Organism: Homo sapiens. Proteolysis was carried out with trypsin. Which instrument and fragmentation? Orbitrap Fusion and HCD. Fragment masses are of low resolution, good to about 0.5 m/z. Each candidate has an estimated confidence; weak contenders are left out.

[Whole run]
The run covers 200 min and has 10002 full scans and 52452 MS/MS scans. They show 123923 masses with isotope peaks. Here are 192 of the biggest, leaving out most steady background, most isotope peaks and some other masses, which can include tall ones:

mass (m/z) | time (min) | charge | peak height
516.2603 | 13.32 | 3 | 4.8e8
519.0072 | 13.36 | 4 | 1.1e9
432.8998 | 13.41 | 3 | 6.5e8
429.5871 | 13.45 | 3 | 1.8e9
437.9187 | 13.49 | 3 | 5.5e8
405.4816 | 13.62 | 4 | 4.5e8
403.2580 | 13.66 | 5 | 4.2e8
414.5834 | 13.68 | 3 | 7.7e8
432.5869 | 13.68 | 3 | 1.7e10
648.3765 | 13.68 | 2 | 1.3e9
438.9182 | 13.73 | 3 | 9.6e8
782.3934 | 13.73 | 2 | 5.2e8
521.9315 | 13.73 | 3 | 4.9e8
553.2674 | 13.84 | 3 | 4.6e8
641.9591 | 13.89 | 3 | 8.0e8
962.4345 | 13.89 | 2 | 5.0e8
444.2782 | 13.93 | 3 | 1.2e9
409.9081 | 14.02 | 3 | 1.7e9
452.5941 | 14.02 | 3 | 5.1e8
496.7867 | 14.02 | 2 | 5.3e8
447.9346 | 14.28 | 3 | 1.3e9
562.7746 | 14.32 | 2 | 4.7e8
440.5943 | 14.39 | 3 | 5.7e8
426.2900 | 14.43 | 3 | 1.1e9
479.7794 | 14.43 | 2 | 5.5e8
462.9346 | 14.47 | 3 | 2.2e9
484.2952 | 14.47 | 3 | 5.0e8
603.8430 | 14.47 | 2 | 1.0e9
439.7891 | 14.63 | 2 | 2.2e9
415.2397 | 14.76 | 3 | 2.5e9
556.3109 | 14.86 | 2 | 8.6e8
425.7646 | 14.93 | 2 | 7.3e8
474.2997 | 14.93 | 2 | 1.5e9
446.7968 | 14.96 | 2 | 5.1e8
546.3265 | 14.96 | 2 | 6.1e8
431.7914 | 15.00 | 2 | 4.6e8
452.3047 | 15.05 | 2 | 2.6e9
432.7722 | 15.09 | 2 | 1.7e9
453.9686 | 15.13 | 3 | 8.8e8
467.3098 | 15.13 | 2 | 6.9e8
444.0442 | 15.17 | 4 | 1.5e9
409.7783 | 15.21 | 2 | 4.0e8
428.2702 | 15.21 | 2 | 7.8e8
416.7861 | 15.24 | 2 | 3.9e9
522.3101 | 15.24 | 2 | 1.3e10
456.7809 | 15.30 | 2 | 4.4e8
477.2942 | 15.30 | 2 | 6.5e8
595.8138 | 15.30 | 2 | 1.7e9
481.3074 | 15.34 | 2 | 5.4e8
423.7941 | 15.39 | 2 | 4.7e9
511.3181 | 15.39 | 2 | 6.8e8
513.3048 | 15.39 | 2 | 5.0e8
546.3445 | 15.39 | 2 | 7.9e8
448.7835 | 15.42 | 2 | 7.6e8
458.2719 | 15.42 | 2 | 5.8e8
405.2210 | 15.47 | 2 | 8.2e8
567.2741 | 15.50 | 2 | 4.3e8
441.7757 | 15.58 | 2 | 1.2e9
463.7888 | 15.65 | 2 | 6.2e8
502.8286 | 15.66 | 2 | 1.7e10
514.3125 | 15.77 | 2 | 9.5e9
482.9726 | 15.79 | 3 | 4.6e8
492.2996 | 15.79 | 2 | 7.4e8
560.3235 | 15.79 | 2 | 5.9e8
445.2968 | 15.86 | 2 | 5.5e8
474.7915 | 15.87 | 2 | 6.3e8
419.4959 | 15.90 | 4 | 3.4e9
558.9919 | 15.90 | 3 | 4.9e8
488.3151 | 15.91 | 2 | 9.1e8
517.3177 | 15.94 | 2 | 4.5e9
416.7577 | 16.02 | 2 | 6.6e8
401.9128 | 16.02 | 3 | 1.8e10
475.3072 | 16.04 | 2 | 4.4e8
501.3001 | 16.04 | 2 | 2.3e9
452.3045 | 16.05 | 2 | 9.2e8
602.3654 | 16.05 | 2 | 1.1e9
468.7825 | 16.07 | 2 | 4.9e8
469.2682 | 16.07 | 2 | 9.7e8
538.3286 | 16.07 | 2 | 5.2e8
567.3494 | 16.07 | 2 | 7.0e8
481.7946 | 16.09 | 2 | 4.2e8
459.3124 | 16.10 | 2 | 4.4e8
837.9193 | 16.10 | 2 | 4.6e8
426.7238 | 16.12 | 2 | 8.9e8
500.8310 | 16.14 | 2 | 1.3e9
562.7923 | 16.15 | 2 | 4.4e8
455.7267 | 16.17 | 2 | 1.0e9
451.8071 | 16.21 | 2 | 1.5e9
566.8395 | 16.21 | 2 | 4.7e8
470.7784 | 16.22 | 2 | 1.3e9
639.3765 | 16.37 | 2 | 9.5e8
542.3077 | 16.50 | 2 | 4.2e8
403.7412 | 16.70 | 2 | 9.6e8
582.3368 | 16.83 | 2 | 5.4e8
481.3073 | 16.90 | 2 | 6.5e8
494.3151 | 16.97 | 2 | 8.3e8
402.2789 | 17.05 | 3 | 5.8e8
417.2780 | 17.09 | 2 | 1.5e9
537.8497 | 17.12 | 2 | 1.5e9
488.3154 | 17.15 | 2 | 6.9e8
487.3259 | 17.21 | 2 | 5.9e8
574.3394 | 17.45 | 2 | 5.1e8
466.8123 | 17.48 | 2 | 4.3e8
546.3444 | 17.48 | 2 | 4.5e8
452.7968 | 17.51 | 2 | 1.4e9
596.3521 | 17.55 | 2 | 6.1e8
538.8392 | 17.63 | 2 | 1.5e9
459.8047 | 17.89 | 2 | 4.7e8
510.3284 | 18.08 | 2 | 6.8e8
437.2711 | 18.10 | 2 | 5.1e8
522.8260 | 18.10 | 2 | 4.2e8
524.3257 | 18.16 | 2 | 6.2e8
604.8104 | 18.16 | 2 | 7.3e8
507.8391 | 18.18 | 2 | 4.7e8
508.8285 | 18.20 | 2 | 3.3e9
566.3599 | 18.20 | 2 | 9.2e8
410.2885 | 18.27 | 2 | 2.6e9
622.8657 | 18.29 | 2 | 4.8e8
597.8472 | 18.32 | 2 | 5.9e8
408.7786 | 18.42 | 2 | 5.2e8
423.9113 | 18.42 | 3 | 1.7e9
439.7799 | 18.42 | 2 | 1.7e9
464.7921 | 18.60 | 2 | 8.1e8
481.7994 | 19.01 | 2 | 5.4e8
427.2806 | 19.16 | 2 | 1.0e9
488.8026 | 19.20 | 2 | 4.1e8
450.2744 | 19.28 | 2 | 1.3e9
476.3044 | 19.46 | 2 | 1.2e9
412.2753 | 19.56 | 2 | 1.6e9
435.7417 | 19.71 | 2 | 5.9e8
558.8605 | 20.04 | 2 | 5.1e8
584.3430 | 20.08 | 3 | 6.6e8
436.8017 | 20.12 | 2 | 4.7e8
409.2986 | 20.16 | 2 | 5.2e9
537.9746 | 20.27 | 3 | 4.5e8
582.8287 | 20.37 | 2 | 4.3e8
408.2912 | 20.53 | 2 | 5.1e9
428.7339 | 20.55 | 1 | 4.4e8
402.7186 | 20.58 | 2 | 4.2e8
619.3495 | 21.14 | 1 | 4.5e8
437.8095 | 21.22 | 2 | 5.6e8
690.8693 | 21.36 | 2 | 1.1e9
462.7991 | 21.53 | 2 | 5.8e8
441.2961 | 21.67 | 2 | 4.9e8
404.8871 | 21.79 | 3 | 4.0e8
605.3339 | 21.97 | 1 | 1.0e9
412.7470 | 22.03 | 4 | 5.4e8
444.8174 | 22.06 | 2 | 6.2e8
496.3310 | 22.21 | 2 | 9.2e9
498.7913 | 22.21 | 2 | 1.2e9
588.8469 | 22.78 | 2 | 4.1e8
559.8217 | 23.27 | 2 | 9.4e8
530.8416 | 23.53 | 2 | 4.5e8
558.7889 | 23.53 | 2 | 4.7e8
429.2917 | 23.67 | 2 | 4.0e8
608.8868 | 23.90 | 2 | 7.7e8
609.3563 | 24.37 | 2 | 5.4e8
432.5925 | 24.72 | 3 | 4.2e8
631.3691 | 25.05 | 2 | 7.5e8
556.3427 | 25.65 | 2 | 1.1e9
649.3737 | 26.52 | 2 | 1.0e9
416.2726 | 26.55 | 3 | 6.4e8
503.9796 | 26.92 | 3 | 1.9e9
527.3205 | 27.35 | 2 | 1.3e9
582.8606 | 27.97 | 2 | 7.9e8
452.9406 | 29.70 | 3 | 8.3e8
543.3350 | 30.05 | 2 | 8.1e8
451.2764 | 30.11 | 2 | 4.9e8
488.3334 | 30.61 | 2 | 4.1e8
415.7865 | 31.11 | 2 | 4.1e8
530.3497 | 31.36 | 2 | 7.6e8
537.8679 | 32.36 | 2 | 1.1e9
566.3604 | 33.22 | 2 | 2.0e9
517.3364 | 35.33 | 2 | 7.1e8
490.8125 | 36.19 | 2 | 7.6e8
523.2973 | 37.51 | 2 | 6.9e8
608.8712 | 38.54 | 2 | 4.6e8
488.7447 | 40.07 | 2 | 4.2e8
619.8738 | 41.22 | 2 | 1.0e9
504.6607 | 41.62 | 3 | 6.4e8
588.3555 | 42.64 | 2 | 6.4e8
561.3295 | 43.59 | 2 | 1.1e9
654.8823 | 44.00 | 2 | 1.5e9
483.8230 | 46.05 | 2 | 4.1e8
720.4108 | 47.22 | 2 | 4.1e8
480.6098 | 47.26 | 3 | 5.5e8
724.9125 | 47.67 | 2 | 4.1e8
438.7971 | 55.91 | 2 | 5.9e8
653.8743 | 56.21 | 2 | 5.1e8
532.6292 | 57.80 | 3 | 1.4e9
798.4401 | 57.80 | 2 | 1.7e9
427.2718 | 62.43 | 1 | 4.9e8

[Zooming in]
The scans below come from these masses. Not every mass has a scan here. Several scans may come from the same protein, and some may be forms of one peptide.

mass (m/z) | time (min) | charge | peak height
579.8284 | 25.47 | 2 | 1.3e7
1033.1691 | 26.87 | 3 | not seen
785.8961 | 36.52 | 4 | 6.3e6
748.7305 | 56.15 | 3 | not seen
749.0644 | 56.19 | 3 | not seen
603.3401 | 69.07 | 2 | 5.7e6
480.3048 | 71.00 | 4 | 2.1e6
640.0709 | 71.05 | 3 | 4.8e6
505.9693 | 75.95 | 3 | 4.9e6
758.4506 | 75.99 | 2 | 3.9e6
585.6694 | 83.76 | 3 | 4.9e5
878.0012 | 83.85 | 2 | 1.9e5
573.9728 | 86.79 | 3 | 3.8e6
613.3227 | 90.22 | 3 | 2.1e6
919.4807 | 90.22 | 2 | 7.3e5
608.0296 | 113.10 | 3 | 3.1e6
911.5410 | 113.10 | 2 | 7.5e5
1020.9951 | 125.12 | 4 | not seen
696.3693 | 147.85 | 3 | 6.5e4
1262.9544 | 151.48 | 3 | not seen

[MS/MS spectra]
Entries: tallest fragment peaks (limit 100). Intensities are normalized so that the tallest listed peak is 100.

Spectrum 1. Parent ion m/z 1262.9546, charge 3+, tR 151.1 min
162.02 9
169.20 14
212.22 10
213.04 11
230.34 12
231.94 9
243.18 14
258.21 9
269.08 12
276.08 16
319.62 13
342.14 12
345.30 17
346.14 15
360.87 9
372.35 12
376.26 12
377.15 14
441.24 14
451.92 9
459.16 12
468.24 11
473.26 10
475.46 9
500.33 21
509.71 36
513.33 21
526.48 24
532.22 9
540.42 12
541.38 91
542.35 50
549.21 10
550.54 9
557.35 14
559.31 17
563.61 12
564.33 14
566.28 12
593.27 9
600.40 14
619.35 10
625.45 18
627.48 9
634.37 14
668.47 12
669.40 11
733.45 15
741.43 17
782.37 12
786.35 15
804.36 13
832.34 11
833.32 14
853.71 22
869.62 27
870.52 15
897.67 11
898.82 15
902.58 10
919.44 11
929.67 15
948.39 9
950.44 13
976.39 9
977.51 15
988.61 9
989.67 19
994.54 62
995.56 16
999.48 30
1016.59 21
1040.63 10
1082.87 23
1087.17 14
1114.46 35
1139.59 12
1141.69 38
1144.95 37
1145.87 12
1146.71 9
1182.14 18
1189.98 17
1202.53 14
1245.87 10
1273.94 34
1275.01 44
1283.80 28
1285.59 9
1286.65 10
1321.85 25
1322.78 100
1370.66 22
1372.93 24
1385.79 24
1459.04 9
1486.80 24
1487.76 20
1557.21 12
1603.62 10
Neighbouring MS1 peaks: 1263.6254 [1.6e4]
Assignments: y1 376.26 | y3 668.47 | y5 897.67 | y6 994.54 | y7 1141.69 | y9 1385.79 | b1 345.30 | b3 541.38 | b6 782.37 | b7 929.67 | b8 1016.59 | b11 1273.94 | b12 1372.93 | y6 isotope 995.56
Sequences that fit:
  [+229.1629]-DPVPSGFSAGEVLIPLADEYDPM[+15.9949]FPNDYEK[+229.1629] 99%
From: Splicing factor 45 (RBM17, Q96I25)

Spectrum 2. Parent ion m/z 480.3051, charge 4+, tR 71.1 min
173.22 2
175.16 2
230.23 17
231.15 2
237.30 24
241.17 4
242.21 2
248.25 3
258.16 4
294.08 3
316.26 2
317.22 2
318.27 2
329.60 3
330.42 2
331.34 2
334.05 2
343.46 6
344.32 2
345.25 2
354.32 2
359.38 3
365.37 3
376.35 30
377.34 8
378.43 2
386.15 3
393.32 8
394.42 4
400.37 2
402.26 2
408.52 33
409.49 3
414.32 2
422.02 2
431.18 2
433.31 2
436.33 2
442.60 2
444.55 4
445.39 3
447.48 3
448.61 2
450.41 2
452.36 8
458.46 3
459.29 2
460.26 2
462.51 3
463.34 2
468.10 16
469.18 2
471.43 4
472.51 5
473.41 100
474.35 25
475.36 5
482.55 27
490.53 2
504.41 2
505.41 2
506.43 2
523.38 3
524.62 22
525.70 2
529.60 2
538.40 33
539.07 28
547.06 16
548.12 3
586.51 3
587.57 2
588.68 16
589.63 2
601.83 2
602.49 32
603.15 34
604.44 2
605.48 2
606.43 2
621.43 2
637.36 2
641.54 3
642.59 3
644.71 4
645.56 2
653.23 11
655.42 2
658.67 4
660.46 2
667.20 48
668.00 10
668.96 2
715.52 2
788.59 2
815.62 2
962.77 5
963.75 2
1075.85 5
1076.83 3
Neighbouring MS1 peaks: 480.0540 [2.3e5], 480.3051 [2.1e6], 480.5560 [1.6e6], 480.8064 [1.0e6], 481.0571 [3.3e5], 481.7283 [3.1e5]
Assignments: y1 376.35 | y2 473.41 | y2²⁺ 237.30 | y3 586.51 | b3 815.62 | b3²⁺ 408.52 | b4 962.77 | b5 1075.85 | b5²⁺ 538.40 | b6²⁺ 602.49 | b7²⁺ 667.20 | y1-NH3 359.38 | y1 isotope 377.34 | y2 isotope 474.35 | b4 isotope 963.75 | b5 isotope 1076.83
Sequences that fit:
  [+229.1629]-K[+229.1629]VEFIQELPK[+229.1629] 99%
From: Acyl-coenzyme A synthetase ACSM3, mitochondrial (ACSM3, Q53FZ2)

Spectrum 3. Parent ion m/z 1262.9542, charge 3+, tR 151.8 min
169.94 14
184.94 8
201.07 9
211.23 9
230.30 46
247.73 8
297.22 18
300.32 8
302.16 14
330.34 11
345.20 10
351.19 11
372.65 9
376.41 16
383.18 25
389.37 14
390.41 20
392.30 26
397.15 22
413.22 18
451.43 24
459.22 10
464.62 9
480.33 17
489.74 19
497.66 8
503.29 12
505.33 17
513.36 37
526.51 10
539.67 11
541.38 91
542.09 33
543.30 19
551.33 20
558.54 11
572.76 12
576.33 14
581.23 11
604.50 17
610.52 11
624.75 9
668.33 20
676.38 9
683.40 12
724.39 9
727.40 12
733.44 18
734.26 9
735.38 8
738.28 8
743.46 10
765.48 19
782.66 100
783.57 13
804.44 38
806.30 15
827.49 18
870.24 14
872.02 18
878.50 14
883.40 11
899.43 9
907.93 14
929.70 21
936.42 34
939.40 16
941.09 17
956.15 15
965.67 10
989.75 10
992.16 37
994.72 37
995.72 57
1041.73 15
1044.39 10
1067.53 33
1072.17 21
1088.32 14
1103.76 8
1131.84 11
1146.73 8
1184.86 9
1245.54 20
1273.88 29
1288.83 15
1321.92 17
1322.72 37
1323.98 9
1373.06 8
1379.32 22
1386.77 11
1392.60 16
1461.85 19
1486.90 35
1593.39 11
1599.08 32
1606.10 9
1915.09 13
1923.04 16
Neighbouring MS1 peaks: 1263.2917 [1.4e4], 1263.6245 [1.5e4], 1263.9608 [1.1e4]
The same precursor as scan 1. The peaks in common include that scan's b1, b3, b6, b7, b11, b12, y1 and y6.
Assignments: y1 376.41 | y2 505.33 | y6 994.72 | y8 1288.83 | b1 345.20 | b3 541.38 | b6 782.66 | b7 929.70 | b11 1273.88 | b12 1373.06 | b14 1599.08 | b23²⁺ 1323.98 | a3 513.36 | a4 610.52
Sequences that fit:
  [+229.1629]-DPVPSGFSAGEVLIPLADEYDPM[+15.9949]FPNDYEK[+229.1629] 99%
From: Splicing factor 45 (RBM17, Q96I25)

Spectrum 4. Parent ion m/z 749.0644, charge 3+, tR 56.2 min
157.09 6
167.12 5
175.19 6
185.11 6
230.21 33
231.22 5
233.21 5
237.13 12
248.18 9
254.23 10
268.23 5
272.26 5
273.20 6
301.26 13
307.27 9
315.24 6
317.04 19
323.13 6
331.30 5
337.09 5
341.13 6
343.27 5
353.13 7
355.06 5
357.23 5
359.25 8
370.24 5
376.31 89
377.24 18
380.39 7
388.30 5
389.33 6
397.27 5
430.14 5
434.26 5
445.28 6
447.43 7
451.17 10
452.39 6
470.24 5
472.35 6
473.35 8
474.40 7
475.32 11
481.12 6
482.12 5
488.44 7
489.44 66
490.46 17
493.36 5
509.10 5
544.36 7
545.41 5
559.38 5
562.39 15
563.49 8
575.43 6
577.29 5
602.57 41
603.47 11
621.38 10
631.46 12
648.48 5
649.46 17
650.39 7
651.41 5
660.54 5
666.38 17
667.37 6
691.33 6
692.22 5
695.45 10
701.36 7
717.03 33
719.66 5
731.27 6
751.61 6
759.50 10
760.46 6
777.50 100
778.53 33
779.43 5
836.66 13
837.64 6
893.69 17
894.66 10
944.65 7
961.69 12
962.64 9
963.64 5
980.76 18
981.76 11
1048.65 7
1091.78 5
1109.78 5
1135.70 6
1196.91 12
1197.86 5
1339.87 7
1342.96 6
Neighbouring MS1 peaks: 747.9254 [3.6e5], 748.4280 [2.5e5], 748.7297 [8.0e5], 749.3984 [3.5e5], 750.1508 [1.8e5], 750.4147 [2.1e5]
Assignments: y1 376.31 | y2 489.44 | y3 602.57 | y5 836.66 | y6 893.69 | y7 980.76 | y8 1109.78 | y9 1196.91 | b1 301.26 | b2 388.30 | b3 475.32 | b4 562.39 | b5 649.46 | b6 777.50 | b8 961.69 | b9 1048.65 | b10 1135.70 | y8-H2O 1091.78 | b4-H2O 544.36 | b5-H2O 631.46 | b6-H2O 759.50 | a5 621.38 | y1 isotope 377.24 | y2 isotope 490.46 | y3 isotope 603.47 | b5 isotope 650.39 | b6 isotope 778.53 | y5 isotope 837.64 | y6 isotope 894.66 | b8 isotope 962.64 | y7 isotope 981.76 | y9 isotope 1197.86
Sequences that fit:
  [+229.1629]-ASSSSQPSSSESGSFLLK[+229.1629] at M+1 99%
From: Zinc finger protein 385B (ZNF385B, Q569K4)

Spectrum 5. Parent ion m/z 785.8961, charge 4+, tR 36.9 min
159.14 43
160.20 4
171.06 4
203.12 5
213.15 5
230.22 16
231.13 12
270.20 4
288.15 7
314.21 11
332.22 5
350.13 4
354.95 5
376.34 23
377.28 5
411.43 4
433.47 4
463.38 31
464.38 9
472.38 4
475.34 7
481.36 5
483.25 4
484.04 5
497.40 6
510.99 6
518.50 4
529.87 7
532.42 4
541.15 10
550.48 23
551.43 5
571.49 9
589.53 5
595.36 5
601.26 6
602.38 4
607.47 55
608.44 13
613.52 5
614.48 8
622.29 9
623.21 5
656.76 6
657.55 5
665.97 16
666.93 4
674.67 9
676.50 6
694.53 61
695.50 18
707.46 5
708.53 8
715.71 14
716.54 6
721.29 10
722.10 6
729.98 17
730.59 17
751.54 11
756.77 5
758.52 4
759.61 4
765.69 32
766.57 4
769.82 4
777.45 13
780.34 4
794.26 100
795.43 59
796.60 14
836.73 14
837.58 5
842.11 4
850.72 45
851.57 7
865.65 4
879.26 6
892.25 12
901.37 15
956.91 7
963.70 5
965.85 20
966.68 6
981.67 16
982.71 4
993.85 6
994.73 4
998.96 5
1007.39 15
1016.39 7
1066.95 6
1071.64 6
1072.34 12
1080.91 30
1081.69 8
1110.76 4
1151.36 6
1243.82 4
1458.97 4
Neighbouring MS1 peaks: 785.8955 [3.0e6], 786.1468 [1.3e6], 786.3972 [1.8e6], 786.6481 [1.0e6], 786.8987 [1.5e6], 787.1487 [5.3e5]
Assignments: y1 376.34 | y2 463.38 | y3 550.48 | y4 607.47 | y5 694.53 | y7 981.67 | y8 1110.76 | b3 614.48 | b4 751.54 | b5 865.65 | b6²⁺ 497.40 | b7²⁺ 541.15 | b8 1243.82 | b8²⁺ 622.29 | b9²⁺ 665.97 | b10 1458.97 | b10²⁺ 729.98 | b11²⁺ 765.69 | b12²⁺ 794.26 | b13²⁺ 850.72 | b14²⁺ 901.37 | b15²⁺ 965.85 | b17²⁺ 1080.91 | y3-H2O 532.42 | y4-H2O 589.53 | y5-H2O 676.50 | y7-H2O 963.70 | b14-H2O²⁺ 892.25 | b16-H2O²⁺ 1007.39 | W immonium 159.14 | y1 isotope 377.28 | y2 isotope 464.38 | y3 isotope 551.43 | y4 isotope 608.44 | y5 isotope 695.50 | y7 isotope 982.71
Sequences that fit:
  [+229.1629]-RVEHNQSYSQAGITETEWTSGSSK[+229.1629] 99%
From: Lamina-associated polypeptide 2, isoforms beta/gamma (TMPO, P42167)

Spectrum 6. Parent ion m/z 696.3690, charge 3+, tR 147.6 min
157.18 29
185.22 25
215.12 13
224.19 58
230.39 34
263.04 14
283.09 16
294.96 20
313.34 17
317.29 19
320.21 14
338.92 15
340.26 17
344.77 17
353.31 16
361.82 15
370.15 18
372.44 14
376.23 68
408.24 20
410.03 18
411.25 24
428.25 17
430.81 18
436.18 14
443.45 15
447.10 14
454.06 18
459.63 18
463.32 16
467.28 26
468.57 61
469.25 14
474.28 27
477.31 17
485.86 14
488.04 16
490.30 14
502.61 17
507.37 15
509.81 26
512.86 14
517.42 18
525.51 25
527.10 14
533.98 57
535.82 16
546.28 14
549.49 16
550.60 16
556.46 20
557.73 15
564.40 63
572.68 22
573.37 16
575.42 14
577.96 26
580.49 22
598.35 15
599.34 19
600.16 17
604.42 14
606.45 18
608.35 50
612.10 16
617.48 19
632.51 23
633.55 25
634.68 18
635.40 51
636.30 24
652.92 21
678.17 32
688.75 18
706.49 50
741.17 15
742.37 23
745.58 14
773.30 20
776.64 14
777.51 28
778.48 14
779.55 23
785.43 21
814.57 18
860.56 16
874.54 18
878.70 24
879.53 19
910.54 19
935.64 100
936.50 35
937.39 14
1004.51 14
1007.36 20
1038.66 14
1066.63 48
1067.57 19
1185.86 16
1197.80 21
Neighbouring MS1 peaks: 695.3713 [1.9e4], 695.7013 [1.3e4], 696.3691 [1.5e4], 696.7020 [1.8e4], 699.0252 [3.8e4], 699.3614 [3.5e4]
Assignments: y1 376.23 | y2 463.32 | y3 564.40 | y4 635.40 | y5 706.49 | y6 777.51 | b3 517.42 | b5 779.55 | b7 935.64 | b7²⁺ 468.57 | b8 1066.63 | b8²⁺ 533.98 | b9²⁺ 599.34 | y4-H2O 617.48 | y4 isotope 636.30 | y6 isotope 778.48 | b7 isotope 936.50 | b8 isotope 1067.57
Sequences that fit:
  [+229.1629]-EASDFVGMMLAAATSK[+229.1629] 99%
From: Solute carrier family 25 member 36 (SLC25A36, Q96CQ1)

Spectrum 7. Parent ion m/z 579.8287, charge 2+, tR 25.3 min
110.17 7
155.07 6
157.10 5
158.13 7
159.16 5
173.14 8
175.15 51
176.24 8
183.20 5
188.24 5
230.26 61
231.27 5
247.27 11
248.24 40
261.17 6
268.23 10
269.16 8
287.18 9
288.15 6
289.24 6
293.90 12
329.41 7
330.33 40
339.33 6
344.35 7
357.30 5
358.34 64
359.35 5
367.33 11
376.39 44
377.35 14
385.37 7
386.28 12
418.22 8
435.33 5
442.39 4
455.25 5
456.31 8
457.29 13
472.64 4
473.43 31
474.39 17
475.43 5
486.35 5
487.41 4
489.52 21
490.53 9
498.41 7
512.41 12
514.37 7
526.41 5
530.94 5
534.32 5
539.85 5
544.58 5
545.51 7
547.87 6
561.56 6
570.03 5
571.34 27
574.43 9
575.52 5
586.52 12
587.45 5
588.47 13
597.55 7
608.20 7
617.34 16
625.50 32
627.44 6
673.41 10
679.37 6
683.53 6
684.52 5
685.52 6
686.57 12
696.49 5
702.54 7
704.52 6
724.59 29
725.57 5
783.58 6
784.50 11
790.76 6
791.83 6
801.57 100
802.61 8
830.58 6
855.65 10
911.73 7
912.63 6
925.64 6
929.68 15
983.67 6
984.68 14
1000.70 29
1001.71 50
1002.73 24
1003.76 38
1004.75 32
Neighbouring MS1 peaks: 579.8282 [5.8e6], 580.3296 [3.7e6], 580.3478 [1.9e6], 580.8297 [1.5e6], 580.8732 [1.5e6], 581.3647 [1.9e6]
Assignments: y1 175.15 | y3 435.33 | y4 534.32 | y6 704.52 | y7 801.57 | b1 358.34 | b3 512.41 | b4 625.50 | b5 724.59 | b6 855.65 | b7 984.68 | y2-NH3 287.18 | y3-NH3 418.22 | y6-H2O 686.57 | y7-H2O 783.58 | y7-NH3 784.50 | a1 330.33 | a4 597.55 | b1 isotope 359.35 | b5 isotope 725.57 | y7 isotope 802.61
Sequences that fit:
  [+229.1629]-QPGLVMER 95%
From: LLGL scribble cell polarity complex component 2 (LLGL2, Q6P1M3)

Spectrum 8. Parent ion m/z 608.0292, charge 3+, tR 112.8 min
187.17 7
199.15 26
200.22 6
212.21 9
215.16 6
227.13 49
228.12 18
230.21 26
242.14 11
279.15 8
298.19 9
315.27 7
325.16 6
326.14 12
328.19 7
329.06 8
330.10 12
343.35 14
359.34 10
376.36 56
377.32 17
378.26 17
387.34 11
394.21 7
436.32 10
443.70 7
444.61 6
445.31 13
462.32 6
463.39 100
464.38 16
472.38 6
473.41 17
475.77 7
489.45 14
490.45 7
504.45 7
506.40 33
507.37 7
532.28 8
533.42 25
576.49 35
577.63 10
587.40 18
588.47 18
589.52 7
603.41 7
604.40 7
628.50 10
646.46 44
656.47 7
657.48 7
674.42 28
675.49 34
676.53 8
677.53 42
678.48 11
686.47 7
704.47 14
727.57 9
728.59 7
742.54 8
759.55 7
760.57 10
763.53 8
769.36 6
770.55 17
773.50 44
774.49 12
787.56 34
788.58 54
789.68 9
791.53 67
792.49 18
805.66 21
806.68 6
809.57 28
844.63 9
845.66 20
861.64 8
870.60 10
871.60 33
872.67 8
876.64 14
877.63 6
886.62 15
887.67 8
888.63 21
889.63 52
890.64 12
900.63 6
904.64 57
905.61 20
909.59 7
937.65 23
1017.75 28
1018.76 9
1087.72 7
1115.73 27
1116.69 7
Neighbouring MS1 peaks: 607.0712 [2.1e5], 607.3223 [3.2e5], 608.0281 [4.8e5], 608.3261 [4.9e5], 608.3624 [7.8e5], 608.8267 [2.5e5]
Assignments: y1 376.36 | y2 463.39 | y3 576.49 | y4 677.53 | y5 805.66 | b2 506.40 | b3 603.41 | b4 704.47 | b5 791.53 | b6 904.64 | b7 1017.75 | y1-NH3 359.34 | y5-H2O 787.56 | y5-NH3 788.58 | y6-H2O 900.63 | b4-H2O 686.47 | b5-H2O 773.50 | b6-H2O 886.62 | a5 763.53 | y2 isotope 464.38 | b2 isotope 507.37 | y3 isotope 577.63 | y4 isotope 678.48 | b5-H2O isotope 774.49 | y5-NH3 isotope 789.68 | b5 isotope 792.49 | y5 isotope 806.68 | b6-H2O isotope 887.67 | b6 isotope 905.61 | b7 isotope 1018.76
Sequences that fit:
  [+229.1629]-FEPTSILQTLSK[+229.1629] 99%
From: Acyl-coenzyme A synthetase ACSM3, mitochondrial (ACSM3, Q53FZ2)

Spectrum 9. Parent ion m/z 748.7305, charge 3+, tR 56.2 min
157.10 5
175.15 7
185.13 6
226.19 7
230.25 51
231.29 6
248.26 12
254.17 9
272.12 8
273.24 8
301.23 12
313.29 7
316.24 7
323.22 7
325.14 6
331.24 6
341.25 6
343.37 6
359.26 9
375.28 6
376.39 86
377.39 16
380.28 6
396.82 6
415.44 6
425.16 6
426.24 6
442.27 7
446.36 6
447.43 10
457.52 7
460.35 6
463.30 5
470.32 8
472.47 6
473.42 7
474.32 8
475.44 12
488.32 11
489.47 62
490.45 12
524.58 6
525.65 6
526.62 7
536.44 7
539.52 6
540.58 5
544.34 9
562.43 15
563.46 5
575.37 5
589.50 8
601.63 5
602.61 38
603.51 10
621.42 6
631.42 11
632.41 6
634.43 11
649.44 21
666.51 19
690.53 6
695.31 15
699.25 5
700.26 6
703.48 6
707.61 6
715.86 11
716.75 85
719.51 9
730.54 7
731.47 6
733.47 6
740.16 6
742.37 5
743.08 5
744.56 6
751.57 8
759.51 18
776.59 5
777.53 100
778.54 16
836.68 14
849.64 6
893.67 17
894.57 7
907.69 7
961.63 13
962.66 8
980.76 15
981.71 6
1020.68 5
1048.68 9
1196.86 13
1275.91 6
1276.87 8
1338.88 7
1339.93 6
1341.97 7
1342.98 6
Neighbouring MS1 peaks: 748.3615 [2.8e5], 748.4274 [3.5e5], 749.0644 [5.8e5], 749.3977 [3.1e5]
Assignments: y1 376.39 | y2 489.47 | y3 602.61 | y5 836.68 | y6 893.67 | y7 980.76 | y9 1196.86 | b1 301.23 | b3 475.44 | b4 562.43 | b5 649.44 | b6 777.53 | b8 961.63 | b9 1048.68 | y2-NH3 472.47 | b4-H2O 544.34 | b5-H2O 631.42 | b6-H2O 759.51 | a1 273.24 | a3 or y6²⁺ 447.43 | y1 isotope 377.39 | y2 isotope 490.45 | b4 isotope 563.46 | y3 isotope 603.51 | b6 isotope 778.54 | y6 isotope 894.57 | y7 isotope 981.71
Sequences that fit:
  [+229.1629]-ASSSSQPSSSESGSFLLK[+229.1629] 99%
From: Zinc finger protein 385B (ZNF385B, Q569K4)

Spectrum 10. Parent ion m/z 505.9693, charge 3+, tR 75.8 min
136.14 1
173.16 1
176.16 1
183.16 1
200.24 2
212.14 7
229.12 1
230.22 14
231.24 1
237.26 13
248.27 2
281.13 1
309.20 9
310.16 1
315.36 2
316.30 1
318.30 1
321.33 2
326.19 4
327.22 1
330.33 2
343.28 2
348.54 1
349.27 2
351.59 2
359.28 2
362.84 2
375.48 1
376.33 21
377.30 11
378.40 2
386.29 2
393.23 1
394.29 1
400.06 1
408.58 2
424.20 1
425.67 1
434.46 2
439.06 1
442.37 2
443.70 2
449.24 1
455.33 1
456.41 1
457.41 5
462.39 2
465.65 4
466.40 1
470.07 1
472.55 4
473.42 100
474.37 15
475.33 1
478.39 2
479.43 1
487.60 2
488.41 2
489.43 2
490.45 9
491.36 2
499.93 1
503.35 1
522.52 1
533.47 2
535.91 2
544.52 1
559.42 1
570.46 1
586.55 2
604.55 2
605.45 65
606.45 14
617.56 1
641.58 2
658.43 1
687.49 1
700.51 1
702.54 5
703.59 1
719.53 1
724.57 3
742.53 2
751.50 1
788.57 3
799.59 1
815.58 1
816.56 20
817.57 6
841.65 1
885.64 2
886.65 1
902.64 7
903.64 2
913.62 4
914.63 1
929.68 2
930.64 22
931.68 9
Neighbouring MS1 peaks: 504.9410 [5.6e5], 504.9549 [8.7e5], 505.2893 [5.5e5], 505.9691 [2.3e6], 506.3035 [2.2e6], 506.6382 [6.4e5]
Assignments: y1 376.33 | y2 473.42 | y2²⁺ 237.26 | y3 586.55 | b2 490.45 | b3 605.45 | b4 702.54 | b5 816.56 | b6 930.64 | b6-NH3 913.62 | y2 isotope 474.37 | b2 isotope 491.36 | b3 isotope 606.45 | b4 isotope 703.59 | b5 isotope 817.57 | b6-NH3 isotope 914.63 | b6 isotope 931.68
Sequences that fit:
  [+229.1629]-FLDPNNIPK[+229.1629] 99%
From: Dolichyl pyrophosphate Glc1Man9GlcNAc2 alpha-1,3-glucosyltransferase (ALG8, Q9BVK2)

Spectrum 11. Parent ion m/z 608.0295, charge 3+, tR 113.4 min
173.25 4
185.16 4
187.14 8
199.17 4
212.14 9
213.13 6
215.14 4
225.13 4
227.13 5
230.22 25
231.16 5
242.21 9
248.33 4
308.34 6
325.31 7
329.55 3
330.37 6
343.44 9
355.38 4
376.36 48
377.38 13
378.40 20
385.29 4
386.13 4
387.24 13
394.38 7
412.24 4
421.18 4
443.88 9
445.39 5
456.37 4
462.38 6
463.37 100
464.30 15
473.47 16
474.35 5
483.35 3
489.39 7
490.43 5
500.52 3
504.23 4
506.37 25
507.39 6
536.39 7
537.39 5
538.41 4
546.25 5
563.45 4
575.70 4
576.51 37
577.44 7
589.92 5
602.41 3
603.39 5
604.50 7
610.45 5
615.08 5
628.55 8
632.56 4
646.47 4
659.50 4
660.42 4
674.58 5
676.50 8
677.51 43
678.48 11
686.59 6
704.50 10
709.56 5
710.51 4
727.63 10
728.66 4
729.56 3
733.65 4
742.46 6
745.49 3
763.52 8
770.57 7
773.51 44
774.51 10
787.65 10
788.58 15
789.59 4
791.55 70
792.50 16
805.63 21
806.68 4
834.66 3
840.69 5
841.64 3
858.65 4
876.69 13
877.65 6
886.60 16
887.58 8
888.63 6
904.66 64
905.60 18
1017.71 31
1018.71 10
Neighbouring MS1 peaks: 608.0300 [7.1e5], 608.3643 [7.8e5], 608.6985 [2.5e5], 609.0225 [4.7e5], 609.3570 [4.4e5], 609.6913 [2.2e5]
The same precursor as scan 8. The peaks in common include that scan's b5, b6, b7, y1, y2, y3, y4 and y5.
Assignments: y1 376.36 | y2 463.37 | y3 576.51 | y4 677.51 | y5 805.63 | y9²⁺ 610.45 | b2 506.37 | b3 603.39 | b4 704.50 | b5 791.55 | b6 904.66 | b7 1017.71 | y2-H2O 445.39 | y5-H2O 787.65 | y5-NH3 788.58 | b5-H2O 773.51 | b6-H2O 886.60 | b6-H2O²⁺ 443.88 | y2 isotope 464.30 | b2 isotope 507.39 | y3 isotope 577.44 | y4 isotope 678.48 | b5-H2O isotope 774.51 | y5-NH3 isotope 789.59 | b5 isotope 792.50 | y5 isotope 806.68 | b6-H2O isotope 887.58 | b6 isotope 905.60 | b7 isotope 1018.71
Sequences that fit:
  [+229.1629]-FEPTSILQTLSK[+229.1629] 99%
From: Acyl-coenzyme A synthetase ACSM3, mitochondrial (ACSM3, Q53FZ2)

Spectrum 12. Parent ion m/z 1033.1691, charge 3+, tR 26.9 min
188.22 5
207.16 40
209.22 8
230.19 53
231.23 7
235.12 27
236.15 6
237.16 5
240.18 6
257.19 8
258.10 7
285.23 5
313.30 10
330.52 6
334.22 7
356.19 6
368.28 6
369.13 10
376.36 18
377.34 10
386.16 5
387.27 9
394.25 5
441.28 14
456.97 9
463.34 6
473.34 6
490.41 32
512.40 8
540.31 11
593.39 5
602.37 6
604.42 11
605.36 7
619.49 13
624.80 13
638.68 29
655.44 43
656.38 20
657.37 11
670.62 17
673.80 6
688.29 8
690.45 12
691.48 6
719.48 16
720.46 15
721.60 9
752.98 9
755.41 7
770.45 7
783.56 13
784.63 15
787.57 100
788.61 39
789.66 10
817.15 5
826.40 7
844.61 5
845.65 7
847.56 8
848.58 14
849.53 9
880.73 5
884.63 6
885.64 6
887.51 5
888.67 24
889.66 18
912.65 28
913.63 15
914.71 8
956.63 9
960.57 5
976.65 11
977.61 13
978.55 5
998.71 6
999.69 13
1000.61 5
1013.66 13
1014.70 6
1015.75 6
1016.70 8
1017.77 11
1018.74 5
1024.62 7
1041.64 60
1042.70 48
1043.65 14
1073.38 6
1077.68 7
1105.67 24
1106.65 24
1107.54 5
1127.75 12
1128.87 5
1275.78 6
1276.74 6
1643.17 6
Assignments: y1 376.36 | y2 490.41 | y3 619.49 | y4 690.45 | y5 787.57 | y6 888.67 | y7 1016.70 | b3 604.42 | b4 719.48 | b5 848.58 | b15²⁺ 1041.64 | b16²⁺ 1105.67 | y2-NH3 473.34 | y7-H2O 998.71 | y7-NH3 999.69 | y8-NH3 1127.75 | b6-NH3 960.57 | b6 or b14²⁺ 977.61 | y5 isotope 788.61 | y7-NH3 isotope 1000.61 | y8-NH3 isotope 1128.87
Sequences that fit:
  [+229.1629]-M[+15.9949]QVDQ[+0.9840]EEPHVEEQQQQTPAENK[+229.1629] 65%
  [+229.1629]-M[+15.9949]QVDQEEPHVEEQQQQTPAENK[+229.1629] at M+1 15%
  [+229.1629]-M[+15.9949]Q[+0.9840]VDQEEPHVEEQQQQTPAENK[+229.1629] 10%
From: Heat shock 70 kDa protein 4 (HSPA4, P34932)

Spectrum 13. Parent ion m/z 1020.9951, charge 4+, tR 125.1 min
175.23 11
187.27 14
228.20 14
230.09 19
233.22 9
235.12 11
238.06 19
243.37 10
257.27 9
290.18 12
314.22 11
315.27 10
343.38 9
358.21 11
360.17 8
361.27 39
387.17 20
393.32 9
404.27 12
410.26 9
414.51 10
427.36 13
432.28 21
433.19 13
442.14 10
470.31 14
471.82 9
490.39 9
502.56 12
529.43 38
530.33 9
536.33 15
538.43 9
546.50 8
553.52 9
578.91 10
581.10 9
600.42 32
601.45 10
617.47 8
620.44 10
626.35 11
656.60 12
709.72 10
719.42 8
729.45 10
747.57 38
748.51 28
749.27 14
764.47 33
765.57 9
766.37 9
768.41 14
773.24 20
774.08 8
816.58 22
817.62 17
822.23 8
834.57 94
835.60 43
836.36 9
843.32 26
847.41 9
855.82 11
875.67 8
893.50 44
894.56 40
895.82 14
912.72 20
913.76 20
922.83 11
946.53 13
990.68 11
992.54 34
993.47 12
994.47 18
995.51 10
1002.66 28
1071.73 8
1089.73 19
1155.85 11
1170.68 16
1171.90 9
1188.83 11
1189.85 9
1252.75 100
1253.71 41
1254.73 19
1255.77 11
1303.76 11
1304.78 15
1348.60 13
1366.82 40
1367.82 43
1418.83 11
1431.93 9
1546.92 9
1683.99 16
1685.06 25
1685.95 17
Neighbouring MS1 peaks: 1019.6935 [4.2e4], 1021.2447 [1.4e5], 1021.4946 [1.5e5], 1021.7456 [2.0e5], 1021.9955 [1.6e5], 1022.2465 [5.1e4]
Assignments: y1 175.23 | y3 361.27 | y6 764.47 | y7 893.50 | y8 992.54 | y10 1252.75 | y11 1366.82 | y14 1683.99 | b1 343.38 | b2 414.51 | b3 529.43 | b4 600.42 | b5 747.57 | b6 834.57 | b8 1002.66 | b9 1089.73 | b10 1188.83 | b11 1303.76 | y2-NH3 257.27 | b6-H2O 816.58 | b3 isotope 530.33 | b4 isotope 601.45 | y6 isotope 765.57 | b6 isotope 835.60 | y8 isotope 993.47 | b10 isotope 1189.85 | y10 isotope 1253.71 | y11 isotope 1367.82
Sequences that fit:
  [+229.1629]-IADAFSPASVDNQLNAQLAAGNPGYNPYVEC[+57.0215]QDSVR 99%
From: Lipolysis-stimulated lipoprotein receptor (LSR, Q86X29)

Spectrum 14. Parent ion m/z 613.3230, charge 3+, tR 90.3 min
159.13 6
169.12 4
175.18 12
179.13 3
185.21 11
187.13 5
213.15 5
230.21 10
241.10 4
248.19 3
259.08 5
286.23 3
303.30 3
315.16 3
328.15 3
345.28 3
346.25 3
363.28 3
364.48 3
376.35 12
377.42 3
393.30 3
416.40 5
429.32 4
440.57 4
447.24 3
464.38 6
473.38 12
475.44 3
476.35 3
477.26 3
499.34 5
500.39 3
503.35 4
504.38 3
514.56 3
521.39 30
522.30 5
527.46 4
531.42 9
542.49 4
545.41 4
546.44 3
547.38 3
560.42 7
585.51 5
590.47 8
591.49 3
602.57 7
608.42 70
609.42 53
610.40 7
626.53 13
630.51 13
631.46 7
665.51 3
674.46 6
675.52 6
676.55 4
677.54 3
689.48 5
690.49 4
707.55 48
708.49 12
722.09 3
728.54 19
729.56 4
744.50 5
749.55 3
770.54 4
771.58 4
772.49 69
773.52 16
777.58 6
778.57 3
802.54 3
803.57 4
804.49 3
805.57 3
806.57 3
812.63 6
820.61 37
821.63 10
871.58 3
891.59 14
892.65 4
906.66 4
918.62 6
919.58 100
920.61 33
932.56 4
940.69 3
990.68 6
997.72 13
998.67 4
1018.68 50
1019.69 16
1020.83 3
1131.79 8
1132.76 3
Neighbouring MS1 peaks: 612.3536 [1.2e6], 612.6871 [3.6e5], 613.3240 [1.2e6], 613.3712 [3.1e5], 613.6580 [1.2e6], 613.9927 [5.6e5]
Assignments: y1 175.18 | y3 363.28 | y4 464.38 | y5 521.39 | y6 608.42 | y7 707.55 | y8 820.61 | b1 393.30 | b4 772.49 | b6 1018.68 | b7 1131.79 | y5-H2O 503.35 | b2-H2O 476.35 | a5 891.59 | b5 or y9 919.58 | y5 isotope 522.30 | y7 isotope 708.49 | b4 isotope 773.52 | y8 isotope 821.63 | b6 isotope 1019.69 | b7 isotope 1132.76
Sequences that fit:
  [+229.1629]-YTDYFVIVSGTSTR 99%
From: Mitochondrial assembly of ribosomal large subunit protein 1 (MALSU1, Q96EH3)

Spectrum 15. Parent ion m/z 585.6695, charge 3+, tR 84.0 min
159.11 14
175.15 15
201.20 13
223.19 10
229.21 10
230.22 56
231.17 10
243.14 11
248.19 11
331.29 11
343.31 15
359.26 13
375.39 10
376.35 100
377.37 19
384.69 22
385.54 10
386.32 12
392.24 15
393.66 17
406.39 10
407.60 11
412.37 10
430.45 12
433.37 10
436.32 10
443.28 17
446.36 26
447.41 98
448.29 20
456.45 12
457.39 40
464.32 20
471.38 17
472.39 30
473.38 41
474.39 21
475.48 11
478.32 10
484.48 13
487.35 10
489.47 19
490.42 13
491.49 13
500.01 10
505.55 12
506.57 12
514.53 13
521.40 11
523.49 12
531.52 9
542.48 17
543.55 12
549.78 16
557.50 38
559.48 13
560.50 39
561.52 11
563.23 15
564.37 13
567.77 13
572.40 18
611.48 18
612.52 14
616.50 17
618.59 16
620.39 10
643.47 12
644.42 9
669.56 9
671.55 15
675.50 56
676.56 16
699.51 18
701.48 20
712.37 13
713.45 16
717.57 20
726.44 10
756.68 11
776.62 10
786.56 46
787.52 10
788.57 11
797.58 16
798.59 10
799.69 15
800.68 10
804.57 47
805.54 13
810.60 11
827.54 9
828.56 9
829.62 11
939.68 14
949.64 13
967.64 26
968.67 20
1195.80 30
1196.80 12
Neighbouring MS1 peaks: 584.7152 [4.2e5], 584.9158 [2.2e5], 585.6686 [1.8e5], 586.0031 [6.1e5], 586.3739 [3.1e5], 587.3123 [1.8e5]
Assignments: y1 376.35 | y2 447.41 | y3 560.50 | y4 675.50 | y5 788.57 | b1 331.29 | b2 446.36 | b3 559.48 | b4 616.50 | b5 717.57 | b6 804.57 | b7 967.64 | b7²⁺ 484.48 | b9 1195.80 | y3-H2O 542.48 | b5-H2O 699.51 | b6-H2O 786.56 | y1 isotope 377.37 | y2 isotope 448.29 | y3 isotope 561.52 | y4 isotope 676.56 | b6-H2O isotope 787.52 | b6 isotope 805.54 | b7 isotope 968.67
Sequences that fit:
  [+229.1629]-TDLGTSYLDIAK[+229.1629] 99%
From: Integrator complex subunit 6-like (INTS6L, Q5JSJ4)

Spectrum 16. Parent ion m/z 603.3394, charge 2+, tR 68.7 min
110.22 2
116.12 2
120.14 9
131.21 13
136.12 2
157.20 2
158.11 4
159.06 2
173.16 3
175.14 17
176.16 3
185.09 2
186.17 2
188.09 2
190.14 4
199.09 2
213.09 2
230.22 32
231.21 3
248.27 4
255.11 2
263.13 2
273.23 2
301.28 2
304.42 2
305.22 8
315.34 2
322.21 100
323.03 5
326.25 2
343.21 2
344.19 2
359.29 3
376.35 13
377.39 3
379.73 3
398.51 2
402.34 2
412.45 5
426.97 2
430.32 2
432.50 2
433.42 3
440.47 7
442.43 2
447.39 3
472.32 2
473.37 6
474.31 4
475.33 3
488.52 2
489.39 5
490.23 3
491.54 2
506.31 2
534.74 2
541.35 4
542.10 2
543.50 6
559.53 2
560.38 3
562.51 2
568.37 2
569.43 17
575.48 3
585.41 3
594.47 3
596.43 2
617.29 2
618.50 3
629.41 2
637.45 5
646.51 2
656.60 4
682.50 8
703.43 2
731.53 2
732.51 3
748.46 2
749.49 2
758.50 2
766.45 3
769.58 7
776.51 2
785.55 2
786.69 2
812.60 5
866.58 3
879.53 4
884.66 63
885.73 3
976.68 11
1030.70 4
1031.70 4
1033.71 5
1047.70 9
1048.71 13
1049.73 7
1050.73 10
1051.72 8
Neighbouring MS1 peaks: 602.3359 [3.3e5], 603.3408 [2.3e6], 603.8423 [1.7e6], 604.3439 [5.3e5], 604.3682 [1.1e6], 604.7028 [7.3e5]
Assignments: y1 175.14 | y2 322.21 | y5 637.45 | y6 766.45 | y7 879.53 | b3 569.43 | b4 682.50 | b5 769.58 | b6 884.66 | b7 1031.70 | y1-H2O 157.20 | y2-NH3 305.22 | y4-H2O 506.31 | y6-H2O 748.46 | b6-H2O 866.58 | a2 412.45 | a3 541.35 | F immonium 120.14 | b6 isotope 885.73
Sequences that fit:
  [+229.1629]-PLELSDFR 99%
From: Lamina-associated polypeptide 2, isoforms beta/gamma (TMPO, P42167)

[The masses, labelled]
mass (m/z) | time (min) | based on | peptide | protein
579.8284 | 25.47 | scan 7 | [+229.1629]-QPGLVMER | LLGL2
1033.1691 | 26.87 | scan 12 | [+229.1629]-M[+15.9949]QVDQ[+0.9840]EEPHVEEQQQQTPAENK[+229.1629] (modification uncertain) | HSPA4
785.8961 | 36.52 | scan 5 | [+229.1629]-RVEHNQSYSQAGITETEWTSGSSK[+229.1629] | TMPO
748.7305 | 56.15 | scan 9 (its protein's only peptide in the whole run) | [+229.1629]-ASSSSQPSSSESGSFLLK[+229.1629] | ZNF385B (rests on one peptide)
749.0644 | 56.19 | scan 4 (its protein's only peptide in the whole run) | [+229.1629]-ASSSSQPSSSESGSFLLK[+229.1629] at M+1 | ZNF385B (rests on one peptide)
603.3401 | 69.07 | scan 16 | [+229.1629]-PLELSDFR | TMPO
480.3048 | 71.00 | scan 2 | [+229.1629]-K[+229.1629]VEFIQELPK[+229.1629] | ACSM3
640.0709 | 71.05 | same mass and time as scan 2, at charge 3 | [+229.1629]-K[+229.1629]VEFIQELPK[+229.1629] | ACSM3
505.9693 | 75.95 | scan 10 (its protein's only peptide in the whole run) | [+229.1629]-FLDPNNIPK[+229.1629] | ALG8 (rests on one peptide)
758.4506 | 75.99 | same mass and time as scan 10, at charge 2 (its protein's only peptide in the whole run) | [+229.1629]-FLDPNNIPK[+229.1629] | ALG8 (rests on one peptide)
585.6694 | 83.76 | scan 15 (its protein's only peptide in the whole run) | [+229.1629]-TDLGTSYLDIAK[+229.1629] | INTS6L (rests on one peptide)
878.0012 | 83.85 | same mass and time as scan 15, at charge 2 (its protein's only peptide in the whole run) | [+229.1629]-TDLGTSYLDIAK[+229.1629] | INTS6L (rests on one peptide)
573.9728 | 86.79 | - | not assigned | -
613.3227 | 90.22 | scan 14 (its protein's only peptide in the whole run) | [+229.1629]-YTDYFVIVSGTSTR | MALSU1 (rests on one peptide)
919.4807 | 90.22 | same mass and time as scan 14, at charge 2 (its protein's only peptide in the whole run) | [+229.1629]-YTDYFVIVSGTSTR | MALSU1 (rests on one peptide)
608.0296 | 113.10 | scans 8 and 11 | [+229.1629]-FEPTSILQTLSK[+229.1629] | ACSM3
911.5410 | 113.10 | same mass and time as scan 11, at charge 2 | [+229.1629]-FEPTSILQTLSK[+229.1629] | ACSM3
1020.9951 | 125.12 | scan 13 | [+229.1629]-IADAFSPASVDNQLNAQLAAGNPGYNPYVEC[+57.0215]QDSVR | LSR
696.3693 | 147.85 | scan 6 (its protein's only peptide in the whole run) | [+229.1629]-EASDFVGMMLAAATSK[+229.1629] | SLC25A36 (rests on one peptide)
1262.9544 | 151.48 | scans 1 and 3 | [+229.1629]-DPVPSGFSAGEVLIPLADEYDPM[+15.9949]FPNDYEK[+229.1629] | RBM17

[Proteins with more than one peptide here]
- Scans 2, 8 and 11: 2 peptides of Acyl-coenzyme A synthetase ACSM3, mitochondrial (ACSM3, Q53FZ2). These scans cover residues 306-317 and 558-567 of its 586 residues.
- Scans 5 and 16: 2 peptides of Lamina-associated polypeptide 2, isoforms beta/gamma (TMPO, P42167). These scans cover residues 216-239 and 374-381 of its 454 residues.